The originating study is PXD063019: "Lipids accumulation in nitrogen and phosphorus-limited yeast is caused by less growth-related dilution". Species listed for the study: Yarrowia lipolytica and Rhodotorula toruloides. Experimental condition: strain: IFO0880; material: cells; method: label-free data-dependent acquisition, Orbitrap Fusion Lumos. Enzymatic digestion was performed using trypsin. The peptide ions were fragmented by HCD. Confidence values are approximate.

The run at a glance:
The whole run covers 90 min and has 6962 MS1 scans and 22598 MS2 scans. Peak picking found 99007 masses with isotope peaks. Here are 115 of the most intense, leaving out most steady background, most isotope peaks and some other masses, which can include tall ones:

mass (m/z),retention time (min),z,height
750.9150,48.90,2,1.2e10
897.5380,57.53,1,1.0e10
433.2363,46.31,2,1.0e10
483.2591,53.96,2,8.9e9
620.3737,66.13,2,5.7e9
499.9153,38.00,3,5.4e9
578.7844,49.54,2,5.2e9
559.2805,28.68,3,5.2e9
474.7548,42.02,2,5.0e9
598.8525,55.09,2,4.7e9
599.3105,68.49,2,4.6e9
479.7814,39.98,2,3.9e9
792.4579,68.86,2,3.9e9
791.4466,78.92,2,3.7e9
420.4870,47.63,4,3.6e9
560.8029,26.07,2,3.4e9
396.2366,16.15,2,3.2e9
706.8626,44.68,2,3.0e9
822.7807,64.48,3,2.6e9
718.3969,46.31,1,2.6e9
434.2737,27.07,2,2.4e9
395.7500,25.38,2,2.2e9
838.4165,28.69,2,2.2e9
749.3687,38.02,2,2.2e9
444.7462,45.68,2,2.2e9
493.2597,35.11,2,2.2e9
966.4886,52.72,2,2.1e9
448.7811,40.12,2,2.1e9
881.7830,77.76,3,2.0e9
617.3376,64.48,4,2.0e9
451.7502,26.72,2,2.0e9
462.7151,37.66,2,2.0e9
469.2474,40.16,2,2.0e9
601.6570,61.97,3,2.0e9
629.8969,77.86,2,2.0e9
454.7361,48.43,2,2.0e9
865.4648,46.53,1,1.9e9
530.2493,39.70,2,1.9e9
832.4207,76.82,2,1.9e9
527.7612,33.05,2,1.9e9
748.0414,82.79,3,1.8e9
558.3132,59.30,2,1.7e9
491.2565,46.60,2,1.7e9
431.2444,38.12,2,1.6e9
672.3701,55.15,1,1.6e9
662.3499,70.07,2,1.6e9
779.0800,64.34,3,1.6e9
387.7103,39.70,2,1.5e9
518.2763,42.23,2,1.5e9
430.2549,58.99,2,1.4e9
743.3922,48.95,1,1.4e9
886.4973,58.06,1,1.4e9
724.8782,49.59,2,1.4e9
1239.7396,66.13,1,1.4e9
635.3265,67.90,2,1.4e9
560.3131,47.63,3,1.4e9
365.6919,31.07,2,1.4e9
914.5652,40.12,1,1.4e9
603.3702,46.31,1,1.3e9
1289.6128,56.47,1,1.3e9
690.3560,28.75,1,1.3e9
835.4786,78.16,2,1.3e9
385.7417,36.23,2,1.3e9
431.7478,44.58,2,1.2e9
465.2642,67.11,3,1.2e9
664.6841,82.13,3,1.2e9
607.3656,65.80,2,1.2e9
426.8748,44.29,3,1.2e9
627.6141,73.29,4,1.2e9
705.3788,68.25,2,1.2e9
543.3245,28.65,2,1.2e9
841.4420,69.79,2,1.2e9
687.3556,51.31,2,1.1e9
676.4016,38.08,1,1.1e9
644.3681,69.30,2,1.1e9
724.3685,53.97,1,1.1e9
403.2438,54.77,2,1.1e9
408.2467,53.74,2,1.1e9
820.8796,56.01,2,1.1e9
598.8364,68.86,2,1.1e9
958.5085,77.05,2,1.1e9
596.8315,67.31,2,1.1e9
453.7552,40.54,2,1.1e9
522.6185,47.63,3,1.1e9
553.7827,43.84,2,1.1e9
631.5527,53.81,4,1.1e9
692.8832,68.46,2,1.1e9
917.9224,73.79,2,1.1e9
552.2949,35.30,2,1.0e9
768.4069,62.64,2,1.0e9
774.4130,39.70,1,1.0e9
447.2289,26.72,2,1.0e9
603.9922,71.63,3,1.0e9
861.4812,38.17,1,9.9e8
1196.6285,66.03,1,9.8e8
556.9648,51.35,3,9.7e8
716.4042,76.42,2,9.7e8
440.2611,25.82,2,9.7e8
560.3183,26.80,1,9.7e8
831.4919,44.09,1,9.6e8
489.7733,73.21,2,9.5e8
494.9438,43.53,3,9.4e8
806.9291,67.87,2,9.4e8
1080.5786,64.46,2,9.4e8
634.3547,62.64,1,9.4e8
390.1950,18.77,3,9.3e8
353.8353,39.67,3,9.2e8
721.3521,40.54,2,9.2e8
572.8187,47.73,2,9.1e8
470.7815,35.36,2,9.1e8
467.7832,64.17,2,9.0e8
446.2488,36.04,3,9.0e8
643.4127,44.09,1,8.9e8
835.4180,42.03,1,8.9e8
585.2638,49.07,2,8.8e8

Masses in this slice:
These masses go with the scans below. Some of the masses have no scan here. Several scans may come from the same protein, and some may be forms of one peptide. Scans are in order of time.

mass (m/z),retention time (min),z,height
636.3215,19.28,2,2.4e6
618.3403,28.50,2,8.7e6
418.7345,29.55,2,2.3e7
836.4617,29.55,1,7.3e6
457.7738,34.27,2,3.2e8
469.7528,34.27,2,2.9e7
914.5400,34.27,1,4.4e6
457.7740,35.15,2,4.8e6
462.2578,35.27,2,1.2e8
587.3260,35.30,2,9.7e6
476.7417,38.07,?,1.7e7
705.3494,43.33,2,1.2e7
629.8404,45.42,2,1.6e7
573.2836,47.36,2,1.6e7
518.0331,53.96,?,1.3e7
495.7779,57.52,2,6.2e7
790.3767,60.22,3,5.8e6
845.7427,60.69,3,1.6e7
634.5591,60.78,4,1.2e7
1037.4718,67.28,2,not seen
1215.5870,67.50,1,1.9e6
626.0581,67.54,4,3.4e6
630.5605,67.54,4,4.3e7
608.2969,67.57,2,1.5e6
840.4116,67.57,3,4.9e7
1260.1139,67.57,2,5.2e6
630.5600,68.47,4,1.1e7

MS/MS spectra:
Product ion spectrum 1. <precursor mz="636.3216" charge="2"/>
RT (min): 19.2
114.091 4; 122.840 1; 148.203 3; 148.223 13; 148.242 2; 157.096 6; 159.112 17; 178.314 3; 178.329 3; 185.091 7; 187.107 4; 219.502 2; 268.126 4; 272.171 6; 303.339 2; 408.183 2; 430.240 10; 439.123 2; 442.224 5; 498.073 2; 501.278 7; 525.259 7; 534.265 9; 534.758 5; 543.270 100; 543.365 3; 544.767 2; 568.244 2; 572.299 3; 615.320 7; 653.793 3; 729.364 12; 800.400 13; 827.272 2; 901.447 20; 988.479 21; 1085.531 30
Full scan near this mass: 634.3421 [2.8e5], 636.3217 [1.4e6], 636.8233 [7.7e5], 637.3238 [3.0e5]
Peptide matches:
1) SVPSTANNAGTPR (prob. 0.99)
Fragment ions: 157.096 [int(PS-CO)] | 159.112 [a2+] | 185.091 [int(PS)] | 187.107 [b2+] | 272.171 [y2+] | 430.240 [y4+] | 442.224 [y9-H2O++] | 501.278 [y5+] | 534.265 [y11-H2O++] | 534.758 [y11-NH3++] | 615.320 [y6+] | 729.364 [y7+] | 800.400 [y8+] | 901.447 [y9+] | 988.479 [y10+] | 1085.531 [y11+]

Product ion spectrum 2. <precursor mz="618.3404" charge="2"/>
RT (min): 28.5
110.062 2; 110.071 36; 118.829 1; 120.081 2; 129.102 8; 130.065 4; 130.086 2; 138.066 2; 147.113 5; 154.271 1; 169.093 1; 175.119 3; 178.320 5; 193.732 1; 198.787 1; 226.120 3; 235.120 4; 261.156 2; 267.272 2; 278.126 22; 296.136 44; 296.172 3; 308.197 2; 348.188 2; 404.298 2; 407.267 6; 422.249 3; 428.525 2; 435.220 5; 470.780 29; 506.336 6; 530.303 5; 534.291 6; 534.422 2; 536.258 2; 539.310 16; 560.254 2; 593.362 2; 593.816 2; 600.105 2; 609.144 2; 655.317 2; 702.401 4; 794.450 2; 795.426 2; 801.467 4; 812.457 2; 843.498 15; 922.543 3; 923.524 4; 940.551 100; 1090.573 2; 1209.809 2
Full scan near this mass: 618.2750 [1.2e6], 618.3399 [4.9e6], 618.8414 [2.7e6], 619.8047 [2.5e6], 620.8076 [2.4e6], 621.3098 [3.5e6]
Peptide matches:
1) SAHPPLVVSSNK (prob. 0.99)
Fragment ions: 110.071 [immonium H] | 129.102 [y1-H2O+] | 130.086 [y1-NH3+] | 147.113 [y1+] | 235.120 [int(HP)] | 261.156 [y2+] | 278.126 [b3-H2O+] | 296.136 [b3+] | 308.197 [int(PPL)] | 348.188 [y3+] | 407.267 [int(PPLV)] | 422.249 [y8++] | 435.220 [y4+] | 470.780 [y9++] | 506.336 [int(PPLVV)] | 530.303 [y10-H2O++] | 534.291 [y5+] | 539.310 [y10++] | 702.401 [b7+] | 801.467 [b8+] | 843.498 [y8+] | 922.543 [y9-H2O+] | 923.524 [y9-NH3+] | 940.551 [y9+]

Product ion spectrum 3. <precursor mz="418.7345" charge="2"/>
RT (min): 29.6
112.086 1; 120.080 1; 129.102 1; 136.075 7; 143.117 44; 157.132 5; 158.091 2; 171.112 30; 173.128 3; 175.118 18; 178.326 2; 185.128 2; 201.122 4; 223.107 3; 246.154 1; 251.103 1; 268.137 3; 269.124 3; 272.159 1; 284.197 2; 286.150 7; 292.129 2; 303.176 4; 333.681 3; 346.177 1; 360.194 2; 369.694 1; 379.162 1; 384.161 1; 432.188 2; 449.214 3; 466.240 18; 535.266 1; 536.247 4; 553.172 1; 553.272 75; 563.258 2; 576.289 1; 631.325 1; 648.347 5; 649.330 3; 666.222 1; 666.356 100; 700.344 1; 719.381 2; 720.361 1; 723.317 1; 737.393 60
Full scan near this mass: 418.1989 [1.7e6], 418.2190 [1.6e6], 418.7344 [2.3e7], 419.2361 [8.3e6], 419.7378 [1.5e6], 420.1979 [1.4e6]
Peptide matches:
1) VALSYQR (prob. 0.99)
Fragment ions: 112.086 [immonium R-NH3] | 136.075 [immonium Y] | 143.117 [a2+] | 157.132 [int(AL-CO)] | 158.091 [y1-NH3+] | 171.112 [b2+] | 173.128 [int(LS-CO)] | 175.118 [y1+] | 185.128 [int(AL)] | 201.122 [int(LS)] | 223.107 [int(SY-CO)] | 251.103 [int(SY)] | 268.137 [y4-H2O++] | 272.159 [int(ALS)] | 284.197 [b3+] | 286.150 [y2-NH3+] | 292.129 [int(YQ)] | 303.176 [y2+] | 333.681 [y5++] | 360.194 [y6-H2O++] | 379.162 [int(SYQ)] | 449.214 [y3-NH3+] | 466.240 [y3+] | 535.266 [y4-H2O+] | 536.247 [y4-NH3+] | 553.272 [y4+] | 648.347 [y5-H2O+] | 649.330 [y5-NH3+] | 666.356 [y5+] | 719.381 [y6-H2O+] | 720.361 [y6-NH3+] | 737.393 [y6+]

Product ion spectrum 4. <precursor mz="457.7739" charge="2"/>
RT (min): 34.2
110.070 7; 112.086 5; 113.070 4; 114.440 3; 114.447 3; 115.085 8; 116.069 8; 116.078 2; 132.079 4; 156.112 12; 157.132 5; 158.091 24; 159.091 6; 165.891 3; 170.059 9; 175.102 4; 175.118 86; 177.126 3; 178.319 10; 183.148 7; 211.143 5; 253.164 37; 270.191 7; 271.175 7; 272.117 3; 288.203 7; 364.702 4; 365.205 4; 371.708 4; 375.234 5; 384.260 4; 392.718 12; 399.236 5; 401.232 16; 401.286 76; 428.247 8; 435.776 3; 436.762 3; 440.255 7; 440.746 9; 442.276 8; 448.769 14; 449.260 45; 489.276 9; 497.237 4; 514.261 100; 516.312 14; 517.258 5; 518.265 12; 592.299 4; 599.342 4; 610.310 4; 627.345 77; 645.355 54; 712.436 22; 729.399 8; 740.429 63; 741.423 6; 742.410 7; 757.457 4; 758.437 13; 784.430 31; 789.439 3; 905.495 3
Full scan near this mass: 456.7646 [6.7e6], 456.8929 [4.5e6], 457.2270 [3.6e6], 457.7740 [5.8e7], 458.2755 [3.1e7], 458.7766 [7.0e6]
Peptide matches:
1) IREDLLR (prob. 0.99)
Fragment ions: 112.086 [immonium R-NH3] | 158.091 [y1-NH3+] | 175.118 [y1+] | 253.164 [b2-NH3+] | 270.191 [b2+] | 271.175 [y2-NH3+] | 288.203 [y2+] | 384.260 [y3-NH3+] | 392.718 [y6-NH3++] | 399.236 [b3+] | 401.232 [y6++] | 401.286 [y3+] | 448.769 [precursor-H2O++] | 449.260 [precursor-NH3++] | 497.237 [b4-NH3+] | 514.261 [b4+] | 516.312 [y4+] | 627.345 [b5+] | 645.355 [y5+] | 712.436 [a6+] | 740.429 [b6+] | 784.430 [y6-NH3+]

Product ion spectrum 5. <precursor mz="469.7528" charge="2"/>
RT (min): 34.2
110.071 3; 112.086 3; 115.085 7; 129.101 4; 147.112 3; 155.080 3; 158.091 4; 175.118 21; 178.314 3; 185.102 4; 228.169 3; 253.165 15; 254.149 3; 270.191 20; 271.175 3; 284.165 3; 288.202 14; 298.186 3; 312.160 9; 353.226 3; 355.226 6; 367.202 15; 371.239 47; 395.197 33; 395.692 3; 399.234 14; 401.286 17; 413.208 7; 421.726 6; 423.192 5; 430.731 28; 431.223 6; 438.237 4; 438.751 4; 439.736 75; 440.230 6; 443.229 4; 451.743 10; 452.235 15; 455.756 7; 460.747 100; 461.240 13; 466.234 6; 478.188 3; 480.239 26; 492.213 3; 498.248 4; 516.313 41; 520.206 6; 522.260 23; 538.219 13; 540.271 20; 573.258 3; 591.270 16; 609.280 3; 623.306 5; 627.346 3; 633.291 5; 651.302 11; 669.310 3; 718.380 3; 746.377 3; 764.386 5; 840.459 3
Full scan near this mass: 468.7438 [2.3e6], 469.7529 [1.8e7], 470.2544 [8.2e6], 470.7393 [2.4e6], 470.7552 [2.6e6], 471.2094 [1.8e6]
Against scan 4, this peptide measures about 23.96 Da heavier. Recurring here: that scan's b2+, y1+, y2+, y3+ and y4+. Shifted by that mass: scan 4's b3+ to 423.192, b4+ to 538.219, b5+ to 651.302, b6+ to 764.386, y5+ to 669.310.
Peptide matches:
1) IREDLLR, carrying an aluminium ion in place of three protons (+23.958 Da) at an undetermined site (prob. 0.90)
Fragment ions: 112.086 [immonium R-NH3] | 158.091 [y1-NH3+] | 175.118 [y1+] | 253.165 [b2-NH3+] | 270.191 [b2+] | 271.175 [y2-NH3+] | 288.202 [y2+] | 395.197 [a3+] | 401.286 [y3+] | 413.208 [y6++] | 423.192 [b3+] | 460.747 [precursor-H2O++] | 461.240 [precursor-NH3++] | 516.313 [y4+] | 520.206 [b4-H2O+] | 538.219 [b4+] | 623.306 [a5+] | 633.291 [b5-H2O+] | 651.302 [b5+] | 669.310 [y5+] | 746.377 [b6-H2O+] | 764.386 [b6+]

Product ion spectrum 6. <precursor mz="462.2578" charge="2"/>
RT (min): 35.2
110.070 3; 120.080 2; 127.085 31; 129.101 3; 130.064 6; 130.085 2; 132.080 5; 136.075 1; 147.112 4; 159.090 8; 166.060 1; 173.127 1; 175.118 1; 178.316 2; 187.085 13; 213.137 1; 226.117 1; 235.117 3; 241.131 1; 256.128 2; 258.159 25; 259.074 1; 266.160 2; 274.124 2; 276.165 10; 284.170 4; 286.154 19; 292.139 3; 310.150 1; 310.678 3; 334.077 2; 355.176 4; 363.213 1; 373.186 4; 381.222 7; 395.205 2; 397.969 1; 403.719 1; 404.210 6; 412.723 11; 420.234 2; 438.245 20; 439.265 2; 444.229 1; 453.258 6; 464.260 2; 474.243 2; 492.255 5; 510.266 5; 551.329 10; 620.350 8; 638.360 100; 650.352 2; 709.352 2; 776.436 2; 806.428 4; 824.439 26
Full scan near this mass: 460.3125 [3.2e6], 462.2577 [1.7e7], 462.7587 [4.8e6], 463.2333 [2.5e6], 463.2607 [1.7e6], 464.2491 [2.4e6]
Peptide matches:
1) VWSIGPHK (prob. 0.99)
Fragment ions: 110.070 [immonium H] | 129.101 [y1-H2O+] | 130.085 [y1-NH3+] | 147.112 [y1+] | 159.090 [immonium W] | 235.117 [int(PH)] | 258.159 [a2+] | 266.160 [y2-H2O+] | 276.165 [y5++] | 284.170 [y2+] | 286.154 [b2+] | 292.139 [int(GPH)] | 310.678 [y6-H2O++] | 355.176 [b3-H2O+] | 363.213 [y3-H2O+] | 373.186 [b3+] | 381.222 [y3+] | 403.719 [y7-H2O++] | 404.210 [y7-NH3++] | 412.723 [y7++] | 420.234 [y4-H2O+] | 438.245 [y4+] | 551.329 [y5+] | 620.350 [y6-H2O+] | 638.360 [y6+] | 806.428 [y7-H2O+] | 824.439 [y7+]

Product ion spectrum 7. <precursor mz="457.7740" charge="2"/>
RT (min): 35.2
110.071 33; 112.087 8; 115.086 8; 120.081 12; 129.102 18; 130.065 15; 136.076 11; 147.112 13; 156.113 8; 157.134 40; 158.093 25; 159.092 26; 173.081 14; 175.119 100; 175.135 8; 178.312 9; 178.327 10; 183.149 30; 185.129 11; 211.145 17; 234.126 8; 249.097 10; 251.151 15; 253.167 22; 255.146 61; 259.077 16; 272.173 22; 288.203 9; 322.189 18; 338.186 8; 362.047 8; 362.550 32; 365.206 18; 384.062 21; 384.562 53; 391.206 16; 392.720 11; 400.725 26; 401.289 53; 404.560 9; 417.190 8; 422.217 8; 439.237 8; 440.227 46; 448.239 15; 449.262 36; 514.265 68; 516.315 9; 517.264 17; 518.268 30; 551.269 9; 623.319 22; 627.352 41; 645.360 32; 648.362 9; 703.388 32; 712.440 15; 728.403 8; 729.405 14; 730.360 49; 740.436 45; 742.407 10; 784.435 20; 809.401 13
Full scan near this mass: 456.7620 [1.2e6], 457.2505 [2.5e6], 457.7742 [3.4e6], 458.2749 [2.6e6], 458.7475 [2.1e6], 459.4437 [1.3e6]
The same precursor as scan 4. Shared peaks include that scan's b4+, b5+, b6+, y1+, y2+, y3+, y4+ and y5+.
Peptide matches:
1) IREDLLR (prob. 0.98)
Fragment ions: 112.087 [immonium R-NH3] | 158.093 [y1-NH3+] | 175.119 [y1+] | 253.167 [b2-NH3+] | 288.203 [y2+] | 392.720 [y6-NH3++] | 401.289 [y3+] | 449.262 [precursor-NH3++] | 514.265 [b4+] | 516.315 [y4+] | 627.352 [b5+] | 645.360 [y5+] | 712.440 [a6+] | 740.436 [b6+] | 784.435 [y6-NH3+]

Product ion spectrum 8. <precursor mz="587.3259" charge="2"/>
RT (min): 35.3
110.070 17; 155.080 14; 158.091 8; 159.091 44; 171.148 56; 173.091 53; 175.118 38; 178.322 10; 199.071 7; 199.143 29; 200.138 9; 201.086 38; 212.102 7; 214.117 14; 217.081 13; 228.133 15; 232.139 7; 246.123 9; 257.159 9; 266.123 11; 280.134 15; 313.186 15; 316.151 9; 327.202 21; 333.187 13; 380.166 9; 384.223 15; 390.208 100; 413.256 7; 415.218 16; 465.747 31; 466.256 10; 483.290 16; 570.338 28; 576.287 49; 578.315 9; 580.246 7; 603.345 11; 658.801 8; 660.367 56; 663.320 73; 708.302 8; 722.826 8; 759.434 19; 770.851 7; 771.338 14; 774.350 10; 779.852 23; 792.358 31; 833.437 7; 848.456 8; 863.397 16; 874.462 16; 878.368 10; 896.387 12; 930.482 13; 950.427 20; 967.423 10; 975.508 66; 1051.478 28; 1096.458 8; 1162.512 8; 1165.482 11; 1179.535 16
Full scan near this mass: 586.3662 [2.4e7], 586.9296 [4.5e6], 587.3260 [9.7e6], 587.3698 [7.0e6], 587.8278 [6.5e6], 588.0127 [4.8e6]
Peptide matches:
1) VVTDVGGSGALAK (prob. 0.90)
Fragment ions: 171.148 [a2+] | 199.143 [b2+] | 200.138 [y2-H2O+] | 214.117 [int(VGG)] | 313.186 [int(GALA)] | 316.151 [int(VTD)] | 415.218 [b4+] | 603.345 [y7+] | 660.367 [y8+] | 759.434 [y9+] | 874.462 [y10+] | 975.508 [y11+]

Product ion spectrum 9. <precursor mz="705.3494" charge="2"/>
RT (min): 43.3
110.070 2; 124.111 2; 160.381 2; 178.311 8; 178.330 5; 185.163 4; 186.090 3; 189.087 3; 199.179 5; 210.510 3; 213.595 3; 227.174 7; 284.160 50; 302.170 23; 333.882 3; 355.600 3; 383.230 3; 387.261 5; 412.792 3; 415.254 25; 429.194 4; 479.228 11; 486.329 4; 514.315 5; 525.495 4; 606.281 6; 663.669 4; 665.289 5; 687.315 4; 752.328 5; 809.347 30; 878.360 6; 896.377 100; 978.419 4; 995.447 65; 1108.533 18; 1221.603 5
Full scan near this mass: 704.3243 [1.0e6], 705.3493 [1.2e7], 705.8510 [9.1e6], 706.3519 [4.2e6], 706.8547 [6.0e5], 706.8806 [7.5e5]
Peptide matches:
1) STLLVSGSADNSMK (prob. 0.99)
Fragment ions: 189.087 [b2+] | 199.179 [int(LL-CO)] | 227.174 [int(LL)] | 284.160 [b3-H2O+] | 302.170 [b3+] | 387.261 [a4+] | 415.254 [b4+] | 479.228 [y4+] | 486.329 [a5+] | 514.315 [b5+] | 665.289 [y6+] | 752.328 [y7+] | 809.347 [y8+] | 878.360 [y9-H2O+] | 896.377 [y9+] | 978.419 [y10-NH3+] | 995.447 [y10+] | 1108.533 [y11+] | 1221.603 [y12+]

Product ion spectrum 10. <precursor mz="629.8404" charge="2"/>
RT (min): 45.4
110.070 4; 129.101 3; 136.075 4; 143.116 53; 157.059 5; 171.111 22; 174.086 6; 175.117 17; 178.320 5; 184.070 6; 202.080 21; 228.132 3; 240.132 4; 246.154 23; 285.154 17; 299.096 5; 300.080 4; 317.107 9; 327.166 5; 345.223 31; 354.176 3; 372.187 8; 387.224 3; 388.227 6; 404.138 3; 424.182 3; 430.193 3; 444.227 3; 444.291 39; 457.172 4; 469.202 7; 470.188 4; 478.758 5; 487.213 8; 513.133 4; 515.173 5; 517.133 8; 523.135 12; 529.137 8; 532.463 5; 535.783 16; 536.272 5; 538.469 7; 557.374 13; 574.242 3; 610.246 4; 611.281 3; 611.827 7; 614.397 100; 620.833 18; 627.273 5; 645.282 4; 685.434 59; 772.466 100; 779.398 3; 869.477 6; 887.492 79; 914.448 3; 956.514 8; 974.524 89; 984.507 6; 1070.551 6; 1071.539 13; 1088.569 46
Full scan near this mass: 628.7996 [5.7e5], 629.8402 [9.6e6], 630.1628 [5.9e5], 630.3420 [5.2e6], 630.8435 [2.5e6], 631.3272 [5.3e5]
Peptide matches:
1) GLNSDSAGLVVAR (prob. 0.99)
Fragment ions: 143.116 [a2+] | 171.111 [b2+] | 174.086 [int(NS-CO)] | 175.117 [y1+] | 184.070 [int(NS-H2O)] | 202.080 [int(NS)] | 228.132 [int(LN)] | 246.154 [y2+] | 285.154 [b3+] | 299.096 [int(NSD-H2O)] | 317.107 [int(NSD)] | 345.223 [y3+] | 354.176 [b4-H2O+] | 372.187 [b4+] | 404.138 [int(NSDS)] | 430.193 [int(LNSD)] | 444.291 [y4+] | 469.202 [b5-H2O+] | 470.188 [b5-NH3+] | 478.758 [y10-H2O++] | 487.213 [b5+] | 535.783 [y11-H2O++] | 536.272 [y11-NH3++] | 557.374 [y5+] | 574.242 [b6+] | 614.397 [y6+] | 620.833 [precursor-H2O++] | 627.273 [b7-H2O+] | 645.282 [b7+] | 685.434 [y7+] | 772.466 [y8+] | 869.477 [y9-H2O+] | 887.492 [y9+] | 914.448 [b10+] | 956.514 [y10-H2O+] | 974.524 [y10+] | 1070.551 [y11-H2O+] | 1071.539 [y11-NH3+] | 1088.569 [y11+]

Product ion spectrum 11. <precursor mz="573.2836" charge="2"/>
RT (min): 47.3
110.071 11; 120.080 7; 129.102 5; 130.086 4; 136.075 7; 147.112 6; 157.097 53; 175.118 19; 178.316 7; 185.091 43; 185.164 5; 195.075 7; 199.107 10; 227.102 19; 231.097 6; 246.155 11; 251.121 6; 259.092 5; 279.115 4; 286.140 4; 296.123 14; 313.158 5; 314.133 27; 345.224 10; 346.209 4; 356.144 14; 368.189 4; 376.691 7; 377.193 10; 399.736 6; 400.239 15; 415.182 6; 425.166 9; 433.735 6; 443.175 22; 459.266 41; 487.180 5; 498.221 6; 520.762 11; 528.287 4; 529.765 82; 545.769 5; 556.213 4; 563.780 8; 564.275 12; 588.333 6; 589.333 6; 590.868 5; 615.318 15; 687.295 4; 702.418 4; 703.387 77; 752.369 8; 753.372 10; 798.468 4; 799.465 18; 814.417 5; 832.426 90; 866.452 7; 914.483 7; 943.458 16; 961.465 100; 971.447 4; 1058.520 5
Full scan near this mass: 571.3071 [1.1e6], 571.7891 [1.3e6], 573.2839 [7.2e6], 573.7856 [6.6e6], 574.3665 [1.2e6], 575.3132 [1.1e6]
Peptide matches:
1) SPEEMLNVAR (prob. 0.99)
Fragment ions: 157.097 [a2+] | 175.118 [y1+] | 185.091 [b2+] | 199.107 [int(PE-CO)] | 227.102 [int(PE)] | 231.097 [int(EE-CO)] | 246.155 [y2+] | 259.092 [int(EE)] | 286.140 [a3+] | 296.123 [b3-H2O+] | 314.133 [b3+] | 345.224 [y3+] | 356.144 [int(PEE)] | 415.182 [a4+] | 425.166 [b4-H2O+] | 443.175 [b4+] | 459.266 [y4+] | 487.180 [int(PEEM)] | 520.762 [y9-H2O++] | 529.765 [y9++] | 556.213 [b5-H2O+] | 564.275 [precursor-H2O++] | 687.295 [b6+] | 703.387 [y6+] | 814.417 [y7-H2O+] | 832.426 [y7+] | 943.458 [y8-H2O+] | 961.465 [y8+] | 971.447 [b9+] | 1058.520 [y9+]

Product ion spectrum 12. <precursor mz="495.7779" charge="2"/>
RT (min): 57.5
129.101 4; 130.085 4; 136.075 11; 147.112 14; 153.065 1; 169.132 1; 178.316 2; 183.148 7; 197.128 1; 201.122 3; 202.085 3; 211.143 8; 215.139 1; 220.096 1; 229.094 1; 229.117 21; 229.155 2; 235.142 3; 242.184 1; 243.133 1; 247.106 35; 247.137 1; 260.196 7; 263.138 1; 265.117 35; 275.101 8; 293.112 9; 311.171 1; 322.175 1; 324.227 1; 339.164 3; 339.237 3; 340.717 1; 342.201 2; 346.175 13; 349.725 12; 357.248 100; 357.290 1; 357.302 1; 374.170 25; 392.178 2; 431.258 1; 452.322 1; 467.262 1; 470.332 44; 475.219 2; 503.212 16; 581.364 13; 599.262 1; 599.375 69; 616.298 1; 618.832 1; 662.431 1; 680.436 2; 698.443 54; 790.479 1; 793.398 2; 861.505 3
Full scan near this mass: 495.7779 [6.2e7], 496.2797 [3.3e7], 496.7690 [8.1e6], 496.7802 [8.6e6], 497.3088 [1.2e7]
Peptide matches:
1) EYVEIPLK (prob. 0.99)
Fragment ions: 129.101 [y1-H2O+] | 130.085 [y1-NH3+] | 136.075 [immonium Y] | 147.112 [y1+] | 183.148 [int(IP-CO)] | 201.122 [int(VE-CO)] | 211.143 [int(IP)] | 215.139 [int(EI-CO)] | 229.117 [int(VE)] | 235.142 [int(YV-CO)] | 242.184 [y2-H2O+] | 243.133 [int(EI)] | 260.196 [y2+] | 263.138 [int(YV)] | 265.117 [a2+] | 275.101 [b2-H2O+] | 293.112 [b2+] | 324.227 [int(IPL)] | 339.237 [y3-H2O+] | 340.717 [y6-H2O++] | 342.201 [int(VEI)] | 349.725 [y6++] | 357.248 [y3+] | 374.170 [b3-H2O+] | 392.178 [b3+] | 431.258 [y7++] | 452.322 [y4-H2O+] | 470.332 [y4+] | 503.212 [b4-H2O+] | 581.364 [y5-H2O+] | 599.375 [y5+] | 616.298 [b5-H2O+] | 680.436 [y6-H2O+] | 698.443 [y6+] | 861.505 [y7+]

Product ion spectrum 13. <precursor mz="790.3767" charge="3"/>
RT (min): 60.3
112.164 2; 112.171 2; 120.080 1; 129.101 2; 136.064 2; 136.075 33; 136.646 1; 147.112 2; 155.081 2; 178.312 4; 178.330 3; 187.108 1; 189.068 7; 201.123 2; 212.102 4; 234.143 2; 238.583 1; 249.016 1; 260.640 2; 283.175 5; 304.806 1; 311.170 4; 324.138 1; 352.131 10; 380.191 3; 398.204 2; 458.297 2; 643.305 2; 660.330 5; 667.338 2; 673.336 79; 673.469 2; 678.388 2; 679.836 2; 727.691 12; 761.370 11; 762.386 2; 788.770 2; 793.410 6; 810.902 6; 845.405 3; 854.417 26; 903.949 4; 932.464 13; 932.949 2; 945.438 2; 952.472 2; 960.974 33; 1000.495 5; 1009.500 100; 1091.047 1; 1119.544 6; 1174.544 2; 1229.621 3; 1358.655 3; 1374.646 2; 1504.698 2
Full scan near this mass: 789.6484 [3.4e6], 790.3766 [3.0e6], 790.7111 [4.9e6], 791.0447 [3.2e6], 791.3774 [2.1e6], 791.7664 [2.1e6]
Peptide matches:
1) MGYPGGVSVFSINRDEPSNQSK (prob. 0.99)
Fragment ions: 120.080 [immonium F] | 129.101 [y1-H2O+] | 136.075 [immonium Y] | 147.112 [y1+] | 155.081 [int(PG)] | 187.108 [int(VS)] | 189.068 [b2+] | 201.123 [int(SI)] | 212.102 [int(PGG)] | 234.143 [y2+] | 311.170 [int(PGGV)] | 324.138 [a3+] | 352.131 [b3+] | 398.204 [int(PGGVS)] | 643.305 [y6-NH3+] | 660.330 [y6+] | 673.336 [y19+++] | 727.691 [y20+++] | 761.370 [y13++] | 810.902 [y14++] | 845.405 [y15-H2O++] | 854.417 [y15++] | 903.949 [y16++] | 932.464 [y17++] | 952.472 [y18-NH3++] | 960.974 [y18++] | 1000.495 [y19-H2O++] | 1009.500 [y19++] | 1119.544 [y21++] | 1174.544 [y10+] | 1374.646 [y12+] | 1504.698 [y13-NH3+]

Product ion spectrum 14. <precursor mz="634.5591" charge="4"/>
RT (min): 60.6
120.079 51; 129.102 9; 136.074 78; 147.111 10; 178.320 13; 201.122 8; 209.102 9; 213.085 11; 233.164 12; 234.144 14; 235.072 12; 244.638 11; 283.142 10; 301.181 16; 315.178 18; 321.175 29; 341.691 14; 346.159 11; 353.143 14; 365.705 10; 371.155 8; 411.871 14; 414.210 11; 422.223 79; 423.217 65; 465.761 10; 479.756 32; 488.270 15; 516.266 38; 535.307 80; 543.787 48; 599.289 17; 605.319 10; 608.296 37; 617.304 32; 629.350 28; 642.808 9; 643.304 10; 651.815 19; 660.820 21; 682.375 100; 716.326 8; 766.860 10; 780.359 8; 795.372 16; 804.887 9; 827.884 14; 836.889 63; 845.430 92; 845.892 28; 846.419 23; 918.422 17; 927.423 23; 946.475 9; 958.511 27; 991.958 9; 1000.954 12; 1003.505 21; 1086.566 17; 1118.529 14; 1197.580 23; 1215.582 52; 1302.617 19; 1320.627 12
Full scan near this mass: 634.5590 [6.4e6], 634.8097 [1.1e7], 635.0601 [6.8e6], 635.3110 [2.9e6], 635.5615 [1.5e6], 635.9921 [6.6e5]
Peptide matches:
1) AHHGIITDLQM(ox)SPDGTYFITSSK (prob. 0.99)
Fragment ions: 120.079 [immonium F] | 129.102 [y1-H2O+] | 136.074 [immonium Y] | 147.111 [y1+] | 209.102 [b2+] | 213.085 [int(PD)] | 234.144 [y2+] | 235.072 [int(M(ox)S)] | 315.178 [b6++] | 321.175 [y3+] | 341.691 [y6++] | 346.159 [b3+] | 365.705 [b7++] | 371.155 [int(PDGT)] | 411.871 [b11+++] | 414.210 [b8-H2O++] | 422.223 [y4+] | 423.217 [b8++] | 479.756 [b9++] | 488.270 [a5+] | 516.266 [b5+] | 535.307 [y5+] | 543.787 [b10++] | 599.289 [y11-H2O++] | 608.296 [y11++] | 617.304 [b11++] | 629.350 [b6+] | 642.808 [y12-H2O++] | 643.304 [y12-NH3++] | 651.815 [y12++] | 660.820 [b12++] | 682.375 [y6+] | 716.326 [y13-H2O++] | 766.860 [b14++] | 780.359 [y14-H2O++] | 795.372 [b15++] | 836.889 [b16-H2O++] | 845.430 [b8+] | 845.892 [b16++] | 918.422 [b17-H2O++] | 927.423 [b17++] | 946.475 [y8+] | 958.511 [b9+] | 991.958 [b18-H2O++] | 1000.954 [b18++] | 1003.505 [y9+] | 1086.566 [b10+] | 1118.529 [y10+] | 1197.580 [y11-H2O+] | 1215.582 [y11+] | 1302.617 [y12+] | 1320.627 [b12+]

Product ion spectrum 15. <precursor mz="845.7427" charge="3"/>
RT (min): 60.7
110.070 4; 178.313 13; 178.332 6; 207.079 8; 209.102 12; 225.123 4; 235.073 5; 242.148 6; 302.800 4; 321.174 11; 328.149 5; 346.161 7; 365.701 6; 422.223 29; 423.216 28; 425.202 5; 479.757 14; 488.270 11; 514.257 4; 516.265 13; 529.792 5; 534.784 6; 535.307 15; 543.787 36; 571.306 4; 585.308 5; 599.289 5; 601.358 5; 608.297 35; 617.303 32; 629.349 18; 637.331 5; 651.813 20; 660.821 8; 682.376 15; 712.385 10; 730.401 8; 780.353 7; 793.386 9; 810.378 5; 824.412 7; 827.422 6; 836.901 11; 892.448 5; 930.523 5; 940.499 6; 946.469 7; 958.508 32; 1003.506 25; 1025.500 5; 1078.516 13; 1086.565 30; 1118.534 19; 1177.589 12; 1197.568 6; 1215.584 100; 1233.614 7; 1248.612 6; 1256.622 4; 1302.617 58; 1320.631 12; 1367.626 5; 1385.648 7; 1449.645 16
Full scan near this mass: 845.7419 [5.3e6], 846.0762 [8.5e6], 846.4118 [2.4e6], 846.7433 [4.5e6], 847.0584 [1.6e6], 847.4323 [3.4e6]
Same neutral mass as scan 14, at another charge and at about the same time. Recurring here: scan 14's y5+, y6+, y9+, y10+, y11+, y11++, y12+ and y12++.
Peptide matches:
1) AHHGIITDLQM(ox)SPDGTYFITSSK (prob. 0.99)
Fragment ions: 110.070 [immonium H] | 207.079 [int(M(ox)S-CO)] | 209.102 [b2+] | 235.073 [int(M(ox)S)] | 242.148 [int(LQ)] | 321.174 [y3+] | 328.149 [b3-H2O+] | 346.161 [b3+] | 365.701 [b7++] | 422.223 [y4+] | 423.216 [b8++] | 479.757 [b9++] | 488.270 [a5+] | 516.265 [b5+] | 534.784 [b10-H2O++] | 535.307 [y5+] | 543.787 [b10++] | 599.289 [y11-H2O++] | 601.358 [a6+] | 608.297 [y11++] | 617.303 [b11++] | 629.349 [b6+] | 651.813 [y12++] | 660.821 [b12++] | 682.376 [y6+] | 712.385 [b7-H2O+] | 730.401 [b7+] | 780.353 [y14-H2O++] | 824.412 [precursor-CH4SO+++] | 940.499 [b9-H2O+] | 958.508 [b9+] | 1003.506 [y9+] | 1086.565 [b10+] | 1118.534 [y10+] | 1197.568 [y11-H2O+] | 1215.584 [y11+] | 1302.617 [y12+] | 1320.631 [b12+] | 1385.648 [y13-CH4SO+] | 1449.645 [y13+]

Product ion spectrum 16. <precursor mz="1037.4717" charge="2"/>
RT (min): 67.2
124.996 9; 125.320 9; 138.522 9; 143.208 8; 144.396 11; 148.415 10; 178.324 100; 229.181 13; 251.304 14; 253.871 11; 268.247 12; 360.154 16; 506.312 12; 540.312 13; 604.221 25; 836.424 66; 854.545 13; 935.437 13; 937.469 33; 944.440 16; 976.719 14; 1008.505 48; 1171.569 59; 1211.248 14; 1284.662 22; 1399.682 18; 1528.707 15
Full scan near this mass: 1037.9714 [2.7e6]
Peptide matches:
1) GEPFDEDLYATPYAGVSSR (prob. 0.90)
Fragment ions: 360.154 [int(PFD)] | 604.221 [int(PFDED)] | 836.424 [y8+] | 935.437 [y17-H2O++] | 937.469 [y9+] | 944.440 [y17++] | 1008.505 [y10+] | 1171.569 [y11+] | 1284.662 [y12+] | 1399.682 [y13+] | 1528.707 [y14+]

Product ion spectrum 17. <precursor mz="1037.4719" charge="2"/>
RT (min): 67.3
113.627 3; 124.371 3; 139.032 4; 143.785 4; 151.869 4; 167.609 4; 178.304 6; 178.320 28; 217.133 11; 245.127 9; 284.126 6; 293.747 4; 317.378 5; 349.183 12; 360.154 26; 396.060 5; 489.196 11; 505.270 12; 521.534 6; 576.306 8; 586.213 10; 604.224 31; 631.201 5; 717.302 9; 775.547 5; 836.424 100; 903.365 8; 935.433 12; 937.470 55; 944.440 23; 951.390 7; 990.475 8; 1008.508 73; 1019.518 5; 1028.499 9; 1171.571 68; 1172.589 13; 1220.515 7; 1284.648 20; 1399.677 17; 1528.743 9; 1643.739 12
The same precursor as scan 16 and at about the same time. The peaks in common include scan 16's y8+, y9+, y10+, y11+, y12+, y13+ and y17++.
Peptide matches:
1) GEPFDEDLYATPYAGVSSR (prob. 0.99)
Fragment ions: 245.127 [y2-NH3+] | 284.126 [b3+] | 349.183 [y3+] | 360.154 [int(PFD)] | 489.196 [int(EPFD)] | 505.270 [y5+] | 576.306 [y6+] | 604.224 [int(PFDED)] | 717.302 [int(PFDEDL)] | 836.424 [y8+] | 903.365 [b8+] | 935.433 [y17-H2O++] | 937.470 [y9+] | 944.440 [y17++] | 1008.508 [y10+] | 1171.571 [y11+] | 1220.515 [b11-H2O+] | 1284.648 [y12+] | 1399.677 [y13+] | 1528.743 [y14+] | 1643.739 [y15+]

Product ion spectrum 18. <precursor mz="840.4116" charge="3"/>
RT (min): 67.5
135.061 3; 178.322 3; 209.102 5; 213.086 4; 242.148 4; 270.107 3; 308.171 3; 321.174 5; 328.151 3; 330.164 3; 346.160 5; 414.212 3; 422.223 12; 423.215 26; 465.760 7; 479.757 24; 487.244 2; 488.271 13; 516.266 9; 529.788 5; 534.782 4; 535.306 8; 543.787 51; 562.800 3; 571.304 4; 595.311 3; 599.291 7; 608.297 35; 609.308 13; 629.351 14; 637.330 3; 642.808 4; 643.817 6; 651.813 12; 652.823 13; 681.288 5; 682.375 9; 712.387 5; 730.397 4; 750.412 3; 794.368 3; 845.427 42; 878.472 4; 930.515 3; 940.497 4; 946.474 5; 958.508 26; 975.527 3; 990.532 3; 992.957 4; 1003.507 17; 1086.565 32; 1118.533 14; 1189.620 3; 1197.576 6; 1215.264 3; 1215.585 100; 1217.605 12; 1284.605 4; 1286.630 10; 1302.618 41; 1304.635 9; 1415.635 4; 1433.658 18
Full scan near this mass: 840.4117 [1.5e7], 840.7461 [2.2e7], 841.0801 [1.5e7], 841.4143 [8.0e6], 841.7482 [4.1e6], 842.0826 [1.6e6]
Relative to scan 15, this peptide measures about 15.99 Da lighter. The peaks in common include scan 15's y5+, y6+, y9+, y10+, y11+, y11++, y12+ and y12++. Shifted by that mass, divided by the ion's charge: that scan's b11++ to 609.308, b12+ to 1304.635, b12++ to 652.823, y13+ to 1433.658.
Peptide matches:
1) AHHGIITDLQMSPDGTYFITSSK (prob. 0.98)
Fragment ions: 209.102 [b2+] | 213.086 [int(PD)] | 242.148 [int(LQ)] | 270.107 [int(PDG)] | 308.171 [int(HGI)] | 321.174 [y3+] | 328.151 [b3-H2O+] | 330.164 [int(ITD)] | 346.160 [b3+] | 414.212 [b8-H2O++] | 422.223 [y4+] | 423.215 [b8++] | 479.757 [b9++] | 488.271 [a5+] | 516.266 [b5+] | 534.782 [b10-H2O++] | 535.306 [y5+] | 543.787 [b10++] | 599.291 [y11-H2O++] | 608.297 [y11++] | 609.308 [b11++] | 629.351 [b6+] | 642.808 [y12-H2O++] | 643.817 [b12-H2O++] | 651.813 [y12++] | 652.823 [b12++] | 681.288 [int(PDGTYF)] | 682.375 [y6+] | 712.387 [b7-H2O+] | 730.397 [b7+] | 845.427 [b8+] | 930.515 [a9+] | 940.497 [b9-H2O+] | 958.508 [b9+] | 992.957 [b18++] | 1003.507 [y9+] | 1086.565 [b10+] | 1118.533 [y10+] | 1197.576 [y11-H2O+] | 1215.585 [y11+] | 1217.605 [b11+] | 1284.605 [y12-H2O+] | 1286.630 [b12-H2O+] | 1302.618 [y12+] | 1304.635 [b12+] | 1415.635 [y13-H2O+] | 1433.658 [y13+]

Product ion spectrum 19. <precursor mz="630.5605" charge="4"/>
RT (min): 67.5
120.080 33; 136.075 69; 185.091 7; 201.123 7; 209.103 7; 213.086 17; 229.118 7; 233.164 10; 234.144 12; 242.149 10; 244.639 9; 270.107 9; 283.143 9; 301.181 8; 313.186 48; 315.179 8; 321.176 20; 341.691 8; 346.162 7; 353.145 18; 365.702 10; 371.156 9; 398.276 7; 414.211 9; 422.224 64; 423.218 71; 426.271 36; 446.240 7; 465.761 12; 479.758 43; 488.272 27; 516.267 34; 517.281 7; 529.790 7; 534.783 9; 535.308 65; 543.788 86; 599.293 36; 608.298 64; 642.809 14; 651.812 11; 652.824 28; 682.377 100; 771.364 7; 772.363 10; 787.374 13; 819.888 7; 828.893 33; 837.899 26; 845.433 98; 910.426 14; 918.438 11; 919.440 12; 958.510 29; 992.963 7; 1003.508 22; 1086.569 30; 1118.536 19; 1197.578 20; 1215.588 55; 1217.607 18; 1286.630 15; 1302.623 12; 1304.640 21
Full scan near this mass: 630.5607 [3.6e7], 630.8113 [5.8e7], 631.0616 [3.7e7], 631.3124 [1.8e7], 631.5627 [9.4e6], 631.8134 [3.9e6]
The same neutral mass as scan 18, at another charge and at about the same time. The peaks in common include that scan's y5+, y6+, y9+, y10+, y11+, y11++, y12+ and y12++.
Peptide matches:
1) AHHGIITDLQMSPDGTYFITSSK (prob. 0.99)
Fragment ions: 120.080 [immonium F] | 136.075 [immonium Y] | 185.091 [int(SP)] | 201.123 [int(DL-CO)] | 209.103 [b2+] | 213.086 [int(PD)] | 229.118 [int(DL)] | 234.144 [y2+] | 242.149 [int(LQ)] | 270.107 [int(PDG)] | 315.179 [b6++] | 321.176 [y3+] | 341.691 [y6++] | 346.162 [b3+] | 365.702 [b7++] | 371.156 [int(PDGT)] | 414.211 [b8-H2O++] | 422.224 [y4+] | 423.218 [b8++] | 479.758 [b9++] | 488.272 [a5+] | 516.267 [b5+] | 534.783 [b10-H2O++] | 535.308 [y5+] | 543.788 [b10++] | 599.293 [y11-H2O++] | 608.298 [y11++] | 642.809 [y12-H2O++] | 651.812 [y12++] | 652.824 [b12++] | 682.377 [y6+] | 772.363 [y14-H2O++] | 787.374 [b15++] | 828.893 [b16-H2O++] | 837.899 [b16++] | 845.433 [b8+] | 910.426 [b17-H2O++] | 958.510 [b9+] | 992.963 [b18++] | 1003.508 [y9+] | 1086.569 [b10+] | 1118.536 [y10+] | 1197.578 [y11-H2O+] | 1215.588 [y11+] | 1217.607 [b11+] | 1286.630 [b12-H2O+] | 1302.623 [y12+] | 1304.640 [b12+]

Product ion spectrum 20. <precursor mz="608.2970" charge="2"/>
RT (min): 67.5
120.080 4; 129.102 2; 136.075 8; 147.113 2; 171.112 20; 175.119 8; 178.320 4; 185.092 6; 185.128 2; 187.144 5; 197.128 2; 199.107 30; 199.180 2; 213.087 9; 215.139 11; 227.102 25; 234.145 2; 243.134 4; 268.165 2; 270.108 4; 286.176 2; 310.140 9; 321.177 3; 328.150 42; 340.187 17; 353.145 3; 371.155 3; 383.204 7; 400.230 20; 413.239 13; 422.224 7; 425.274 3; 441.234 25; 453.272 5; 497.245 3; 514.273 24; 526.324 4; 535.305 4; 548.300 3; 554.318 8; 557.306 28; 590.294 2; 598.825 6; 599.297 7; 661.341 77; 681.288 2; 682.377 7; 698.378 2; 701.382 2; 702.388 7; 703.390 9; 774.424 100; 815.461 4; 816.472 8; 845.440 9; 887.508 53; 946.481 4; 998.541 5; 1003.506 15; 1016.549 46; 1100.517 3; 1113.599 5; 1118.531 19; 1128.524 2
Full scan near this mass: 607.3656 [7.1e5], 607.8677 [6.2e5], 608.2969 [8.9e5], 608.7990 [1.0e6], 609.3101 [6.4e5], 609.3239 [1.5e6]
Relative to scan 19, the neutral mass is about 1303.63 Da lighter. The peaks in common include scan 19's y2+, y3+, y4+, y5+, y6+, y9+ and y10+.
Peptide matches:
1) PDGTYFITSSK (prob. 0.99)
Fragment ions: 120.080 [immonium F] | 129.102 [y1-H2O+] | 136.075 [immonium Y] | 147.113 [y1+] | 185.092 [a2+] | 213.087 [b2+] | 234.145 [y2+] | 270.108 [b3+] | 321.177 [y3+] | 353.145 [b4-H2O+] | 371.155 [b4+] | 422.224 [y4+] | 535.305 [y5+] | 599.297 [precursor-H2O++] | 681.288 [b6+] | 682.377 [y6+] | 845.440 [y7+] | 946.481 [y8+] | 1003.506 [y9+] | 1100.517 [y10-H2O+] | 1118.531 [y10+]

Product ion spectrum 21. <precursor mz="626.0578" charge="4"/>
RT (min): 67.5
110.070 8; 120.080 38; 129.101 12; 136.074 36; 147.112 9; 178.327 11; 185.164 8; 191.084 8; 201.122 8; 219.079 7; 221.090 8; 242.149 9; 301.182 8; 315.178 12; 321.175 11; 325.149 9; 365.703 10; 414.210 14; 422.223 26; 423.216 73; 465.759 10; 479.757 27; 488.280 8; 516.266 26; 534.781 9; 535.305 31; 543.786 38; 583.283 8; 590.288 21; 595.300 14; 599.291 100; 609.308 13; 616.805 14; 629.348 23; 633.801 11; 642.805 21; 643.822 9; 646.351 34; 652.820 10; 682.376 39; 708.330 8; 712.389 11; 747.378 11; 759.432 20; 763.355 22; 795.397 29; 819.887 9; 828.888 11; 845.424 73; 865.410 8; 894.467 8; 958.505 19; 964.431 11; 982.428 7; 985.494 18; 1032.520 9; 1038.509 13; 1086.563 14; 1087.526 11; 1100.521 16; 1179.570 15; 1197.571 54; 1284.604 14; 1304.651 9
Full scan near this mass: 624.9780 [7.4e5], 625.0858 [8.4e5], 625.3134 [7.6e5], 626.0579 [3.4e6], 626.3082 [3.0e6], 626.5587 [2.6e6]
Compared with scan 19, the neutral mass is about 18.01 Da lighter. Recurring here: scan 19's b9++, b10+, b10++, b12++, y3+, y4+, y5+ and y6+. Moved by the same mass, divided by the ion's charge: that scan's b16++ to 828.888, y9+ to 985.494, y10+ to 1100.521, y11+ to 1197.571, y11++ to 599.291.
Peptide matches:
1) AHHGIITDLQMSPDGT(-h2o)YFITSSK (prob. 0.55)
2) AHHGIITDLQMSPD(-h2o)GTYFITSSK (prob. 0.05)
3) none of these (prob. 0.40)
The peaks do not settle the modification site.
Fragment ions (top candidate): 110.070 [immonium H] | 120.080 [immonium F] | 129.101 [y1-H2O+] | 136.074 [immonium Y] | 147.112 [y1+] | 191.084 [int(MS-CO)] | 219.079 [int(MS)] | 242.149 [int(LQ)] | 315.178 [b6++] | 321.175 [y3+] | 365.703 [b7++] | 414.210 [b8-H2O++] | 422.223 [y4+] | 423.216 [b8++] | 479.757 [b9++] | 516.266 [b5+] | 534.781 [b10-H2O++] | 535.305 [y5+] | 543.786 [b10++] | 590.288 [y11-H2O++] | 599.291 [y11++] | 609.308 [b11++] | 629.348 [b6+] | 633.801 [y12-H2O++] | 642.805 [y12++] | 643.822 [b12-H2O++] | 652.820 [b12++] | 682.376 [y6+] | 708.330 [y13++] | 712.389 [b7-H2O+] | 763.355 [y14-H2O++] | 819.887 [b16-H2O++] | 828.888 [b16++] | 845.424 [b8+] | 958.505 [b9+] | 985.494 [y9+] | 1086.563 [b10+] | 1100.521 [y10+] | 1179.570 [y11-H2O+] | 1197.571 [y11+] | 1284.604 [y12+]

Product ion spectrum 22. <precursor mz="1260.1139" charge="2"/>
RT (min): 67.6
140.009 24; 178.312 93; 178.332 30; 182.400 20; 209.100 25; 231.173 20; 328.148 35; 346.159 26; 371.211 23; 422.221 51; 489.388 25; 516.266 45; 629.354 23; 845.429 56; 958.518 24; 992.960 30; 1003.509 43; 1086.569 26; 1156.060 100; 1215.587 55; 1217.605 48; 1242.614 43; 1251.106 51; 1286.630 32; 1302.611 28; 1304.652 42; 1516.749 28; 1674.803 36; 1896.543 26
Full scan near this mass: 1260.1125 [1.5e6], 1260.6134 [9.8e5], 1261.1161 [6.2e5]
Same neutral mass as scan 18, in a different charge state and at about the same time. The peaks in common include scan 18's b10+, b11+, b12+, b18++, y4+, y9+, y11+ and y12+.
Peptide matches:
1) AHHGIITDLQMSPDGTYFITSSK (prob. 0.99)
Fragment ions: 209.100 [b2+] | 328.148 [b3-H2O+] | 346.159 [b3+] | 422.221 [y4+] | 516.266 [b5+] | 629.354 [b6+] | 845.429 [b8+] | 958.518 [b9+] | 992.960 [b18++] | 1003.509 [y9+] | 1086.569 [b10+] | 1156.060 [y21++] | 1215.587 [y11+] | 1217.605 [b11+] | 1251.106 [precursor-H2O++] | 1286.630 [b12-H2O+] | 1302.611 [y12+] | 1304.652 [b12+] | 1516.749 [b14+] | 1674.803 [b16+]

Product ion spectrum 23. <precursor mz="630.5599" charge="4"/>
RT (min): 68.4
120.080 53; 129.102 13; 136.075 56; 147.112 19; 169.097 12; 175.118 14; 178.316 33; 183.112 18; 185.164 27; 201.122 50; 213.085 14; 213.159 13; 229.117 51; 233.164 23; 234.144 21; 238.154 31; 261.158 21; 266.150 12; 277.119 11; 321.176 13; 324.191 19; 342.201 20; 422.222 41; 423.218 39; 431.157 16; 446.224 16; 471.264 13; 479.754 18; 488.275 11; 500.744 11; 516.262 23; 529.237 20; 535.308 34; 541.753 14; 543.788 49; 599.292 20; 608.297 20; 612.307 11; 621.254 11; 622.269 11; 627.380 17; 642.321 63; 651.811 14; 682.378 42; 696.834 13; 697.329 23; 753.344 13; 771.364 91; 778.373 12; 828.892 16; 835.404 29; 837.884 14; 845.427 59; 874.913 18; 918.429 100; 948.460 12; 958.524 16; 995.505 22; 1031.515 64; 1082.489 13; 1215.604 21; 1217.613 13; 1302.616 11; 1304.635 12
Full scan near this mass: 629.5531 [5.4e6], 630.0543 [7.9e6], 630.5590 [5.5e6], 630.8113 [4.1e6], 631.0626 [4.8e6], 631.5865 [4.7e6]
Same precursor as scan 19. Recurring here: scan 19's y3+, y4+, y5+, y6+, y11+, y11++, y12+ and y12++.
Peptide matches:
1) AHHGIITDLQMSPDGTYFITSSK (prob. 0.99)
Fragment ions: 120.080 [immonium F] | 129.102 [y1-H2O+] | 136.075 [immonium Y] | 147.112 [y1+] | 234.144 [y2+] | 321.176 [y3+] | 422.222 [y4+] | 423.218 [b8++] | 431.157 [int(MSPD)] | 479.754 [b9++] | 488.275 [a5+] | 516.262 [b5+] | 535.308 [y5+] | 543.788 [b10++] | 599.292 [y11-H2O++] | 608.297 [y11++] | 651.811 [y12++] | 682.378 [y6+] | 778.373 [b15-H2O++] | 828.892 [b16-H2O++] | 837.884 [b16++] | 845.427 [b8+] | 958.524 [b9+] | 1215.604 [y11+] | 1217.613 [b11+] | 1302.616 [y12+] | 1304.635 [b12+]

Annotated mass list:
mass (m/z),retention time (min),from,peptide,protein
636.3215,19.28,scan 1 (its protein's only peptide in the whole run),SVPSTANNAGTPR,Uncharacterized protein (A0A0K3CE23) (rests on one peptide)
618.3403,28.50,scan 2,SAHPPLVVSSNK,BY PROTMAP: gi|472580434|gb|EMS18234.1| Homeodomain-like containing protein [Rhodosporidium toruloides NP11] gi|647395147|emb|CDR36351.1| RHTO0S02e00826g1_1 [Rhodosporidium toruloides] (A0A0K3C4K6)
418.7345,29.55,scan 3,VALSYQR,BY PROTMAP: gi|647402510|emb|CDR48743.1| RHTO0S20e00408g1_1 [Rhodosporidium toruloides] (A0A0K3CQA9)
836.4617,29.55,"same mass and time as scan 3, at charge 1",VALSYQR,BY PROTMAP: gi|647402510|emb|CDR48743.1| RHTO0S20e00408g1_1 [Rhodosporidium toruloides] (A0A0K3CQA9)
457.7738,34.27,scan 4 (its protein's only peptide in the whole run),IREDLLR,Prohibitin (A0A511KKS8) (rests on one peptide)
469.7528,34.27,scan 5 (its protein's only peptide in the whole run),IREDLLR with an aluminium ion in place of three protons (+23.958 Da) (unlocalised),Prohibitin (A0A511KKS8) (rests on one peptide)
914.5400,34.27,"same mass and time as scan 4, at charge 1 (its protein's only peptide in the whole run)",IREDLLR,Prohibitin (A0A511KKS8) (rests on one peptide)
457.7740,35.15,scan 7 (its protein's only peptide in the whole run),IREDLLR,Prohibitin (A0A511KKS8) (rests on one peptide)
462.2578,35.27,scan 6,VWSIGPHK,Eukaryotic translation initiation factor 3 subunit I (A0A0K3CMA7)
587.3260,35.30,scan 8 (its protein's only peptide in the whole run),VVTDVGGSGALAK,GID complex catalytic subunit 2 (A0A0K3CNP7) (rests on one peptide)
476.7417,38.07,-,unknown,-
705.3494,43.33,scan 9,STLLVSGSADNSMK,Eukaryotic translation initiation factor 3 subunit I (A0A0K3CMA7)
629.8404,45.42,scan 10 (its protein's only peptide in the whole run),GLNSDSAGLVVAR,MutS domain V-domain containing protein (A0A2T0A858) (rests on one peptide)
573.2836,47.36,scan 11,SPEEMLNVAR,non-specific serine/threonine protein kinase (A0A2T0AIV1)
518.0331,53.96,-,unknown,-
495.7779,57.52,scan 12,EYVEIPLK,BY PROTMAP: gi|647402510|emb|CDR48743.1| RHTO0S20e00408g1_1 [Rhodosporidium toruloides] (A0A0K3CQA9)
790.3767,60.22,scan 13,MGYPGGVSVFSINRDEPSNQSK,Eukaryotic translation initiation factor 3 subunit I (A0A0K3CMA7)
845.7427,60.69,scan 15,AHHGIITDLQM(ox)SPDGTYFITSSK,Eukaryotic translation initiation factor 3 subunit I (A0A0K3CMA7)
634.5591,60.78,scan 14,AHHGIITDLQM(ox)SPDGTYFITSSK,Eukaryotic translation initiation factor 3 subunit I (A0A0K3CMA7)
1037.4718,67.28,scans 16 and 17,GEPFDEDLYATPYAGVSSR,BY PROTMAP: gi|472580434|gb|EMS18234.1| Homeodomain-like containing protein [Rhodosporidium toruloides NP11] gi|647395147|emb|CDR36351.1| RHTO0S02e00826g1_1 [Rhodosporidium toruloides] (A0A0K3C4K6)
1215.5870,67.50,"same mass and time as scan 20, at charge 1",PDGTYFITSSK,Eukaryotic translation initiation factor 3 subunit I (A0A0K3CMA7)
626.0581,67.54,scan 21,AHHGIITDLQMSPDGT(-h2o)YFITSSK (uncertain),"Eukaryotic translation initiation factor 3 subunit I (A0A0K3CMA7), if the peptide is right"
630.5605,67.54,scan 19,AHHGIITDLQMSPDGTYFITSSK,Eukaryotic translation initiation factor 3 subunit I (A0A0K3CMA7)
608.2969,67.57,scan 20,PDGTYFITSSK,Eukaryotic translation initiation factor 3 subunit I (A0A0K3CMA7)
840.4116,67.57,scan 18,AHHGIITDLQMSPDGTYFITSSK,Eukaryotic translation initiation factor 3 subunit I (A0A0K3CMA7)
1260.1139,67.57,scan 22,AHHGIITDLQMSPDGTYFITSSK,Eukaryotic translation initiation factor 3 subunit I (A0A0K3CMA7)
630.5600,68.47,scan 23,AHHGIITDLQMSPDGTYFITSSK,Eukaryotic translation initiation factor 3 subunit I (A0A0K3CMA7)

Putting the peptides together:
- Scans 2, 16 and 17: 2 peptides of BY PROTMAP: gi|472580434|gb|EMS18234.1| Homeodomain-like containing protein [Rhodosporidium toruloides NP11] gi|647395147|emb|CDR36351.1| RHTO0S02e00826g1_1 [Rhodosporidium toruloides] (FGENESH: predicted gene_1.425, A0A0K3C4K6). These scans cover residues 394-412 and 554-565 of its 688 residues.
- Scans 3 and 12: 2 peptides of BY PROTMAP: gi|647402510|emb|CDR48743.1| RHTO0S20e00408g1_1 [Rhodosporidium toruloides] (FGENESH: predicted gene_15.14, A0A0K3CQA9). These scans cover residues 38-44 and 283-290 of its 974 residues.
- Scans 6, 9, 13, 14, 15, 18, 19, 20, 22 and 23: 5 peptides of Eukaryotic translation initiation factor 3 subunit I (FGENESH: predicted gene_14.185, A0A0K3CMA7). These scans cover residues 64-77, 116-137, 189-211 and 217-224 of its 345 residues. Scan 21 may belong here too.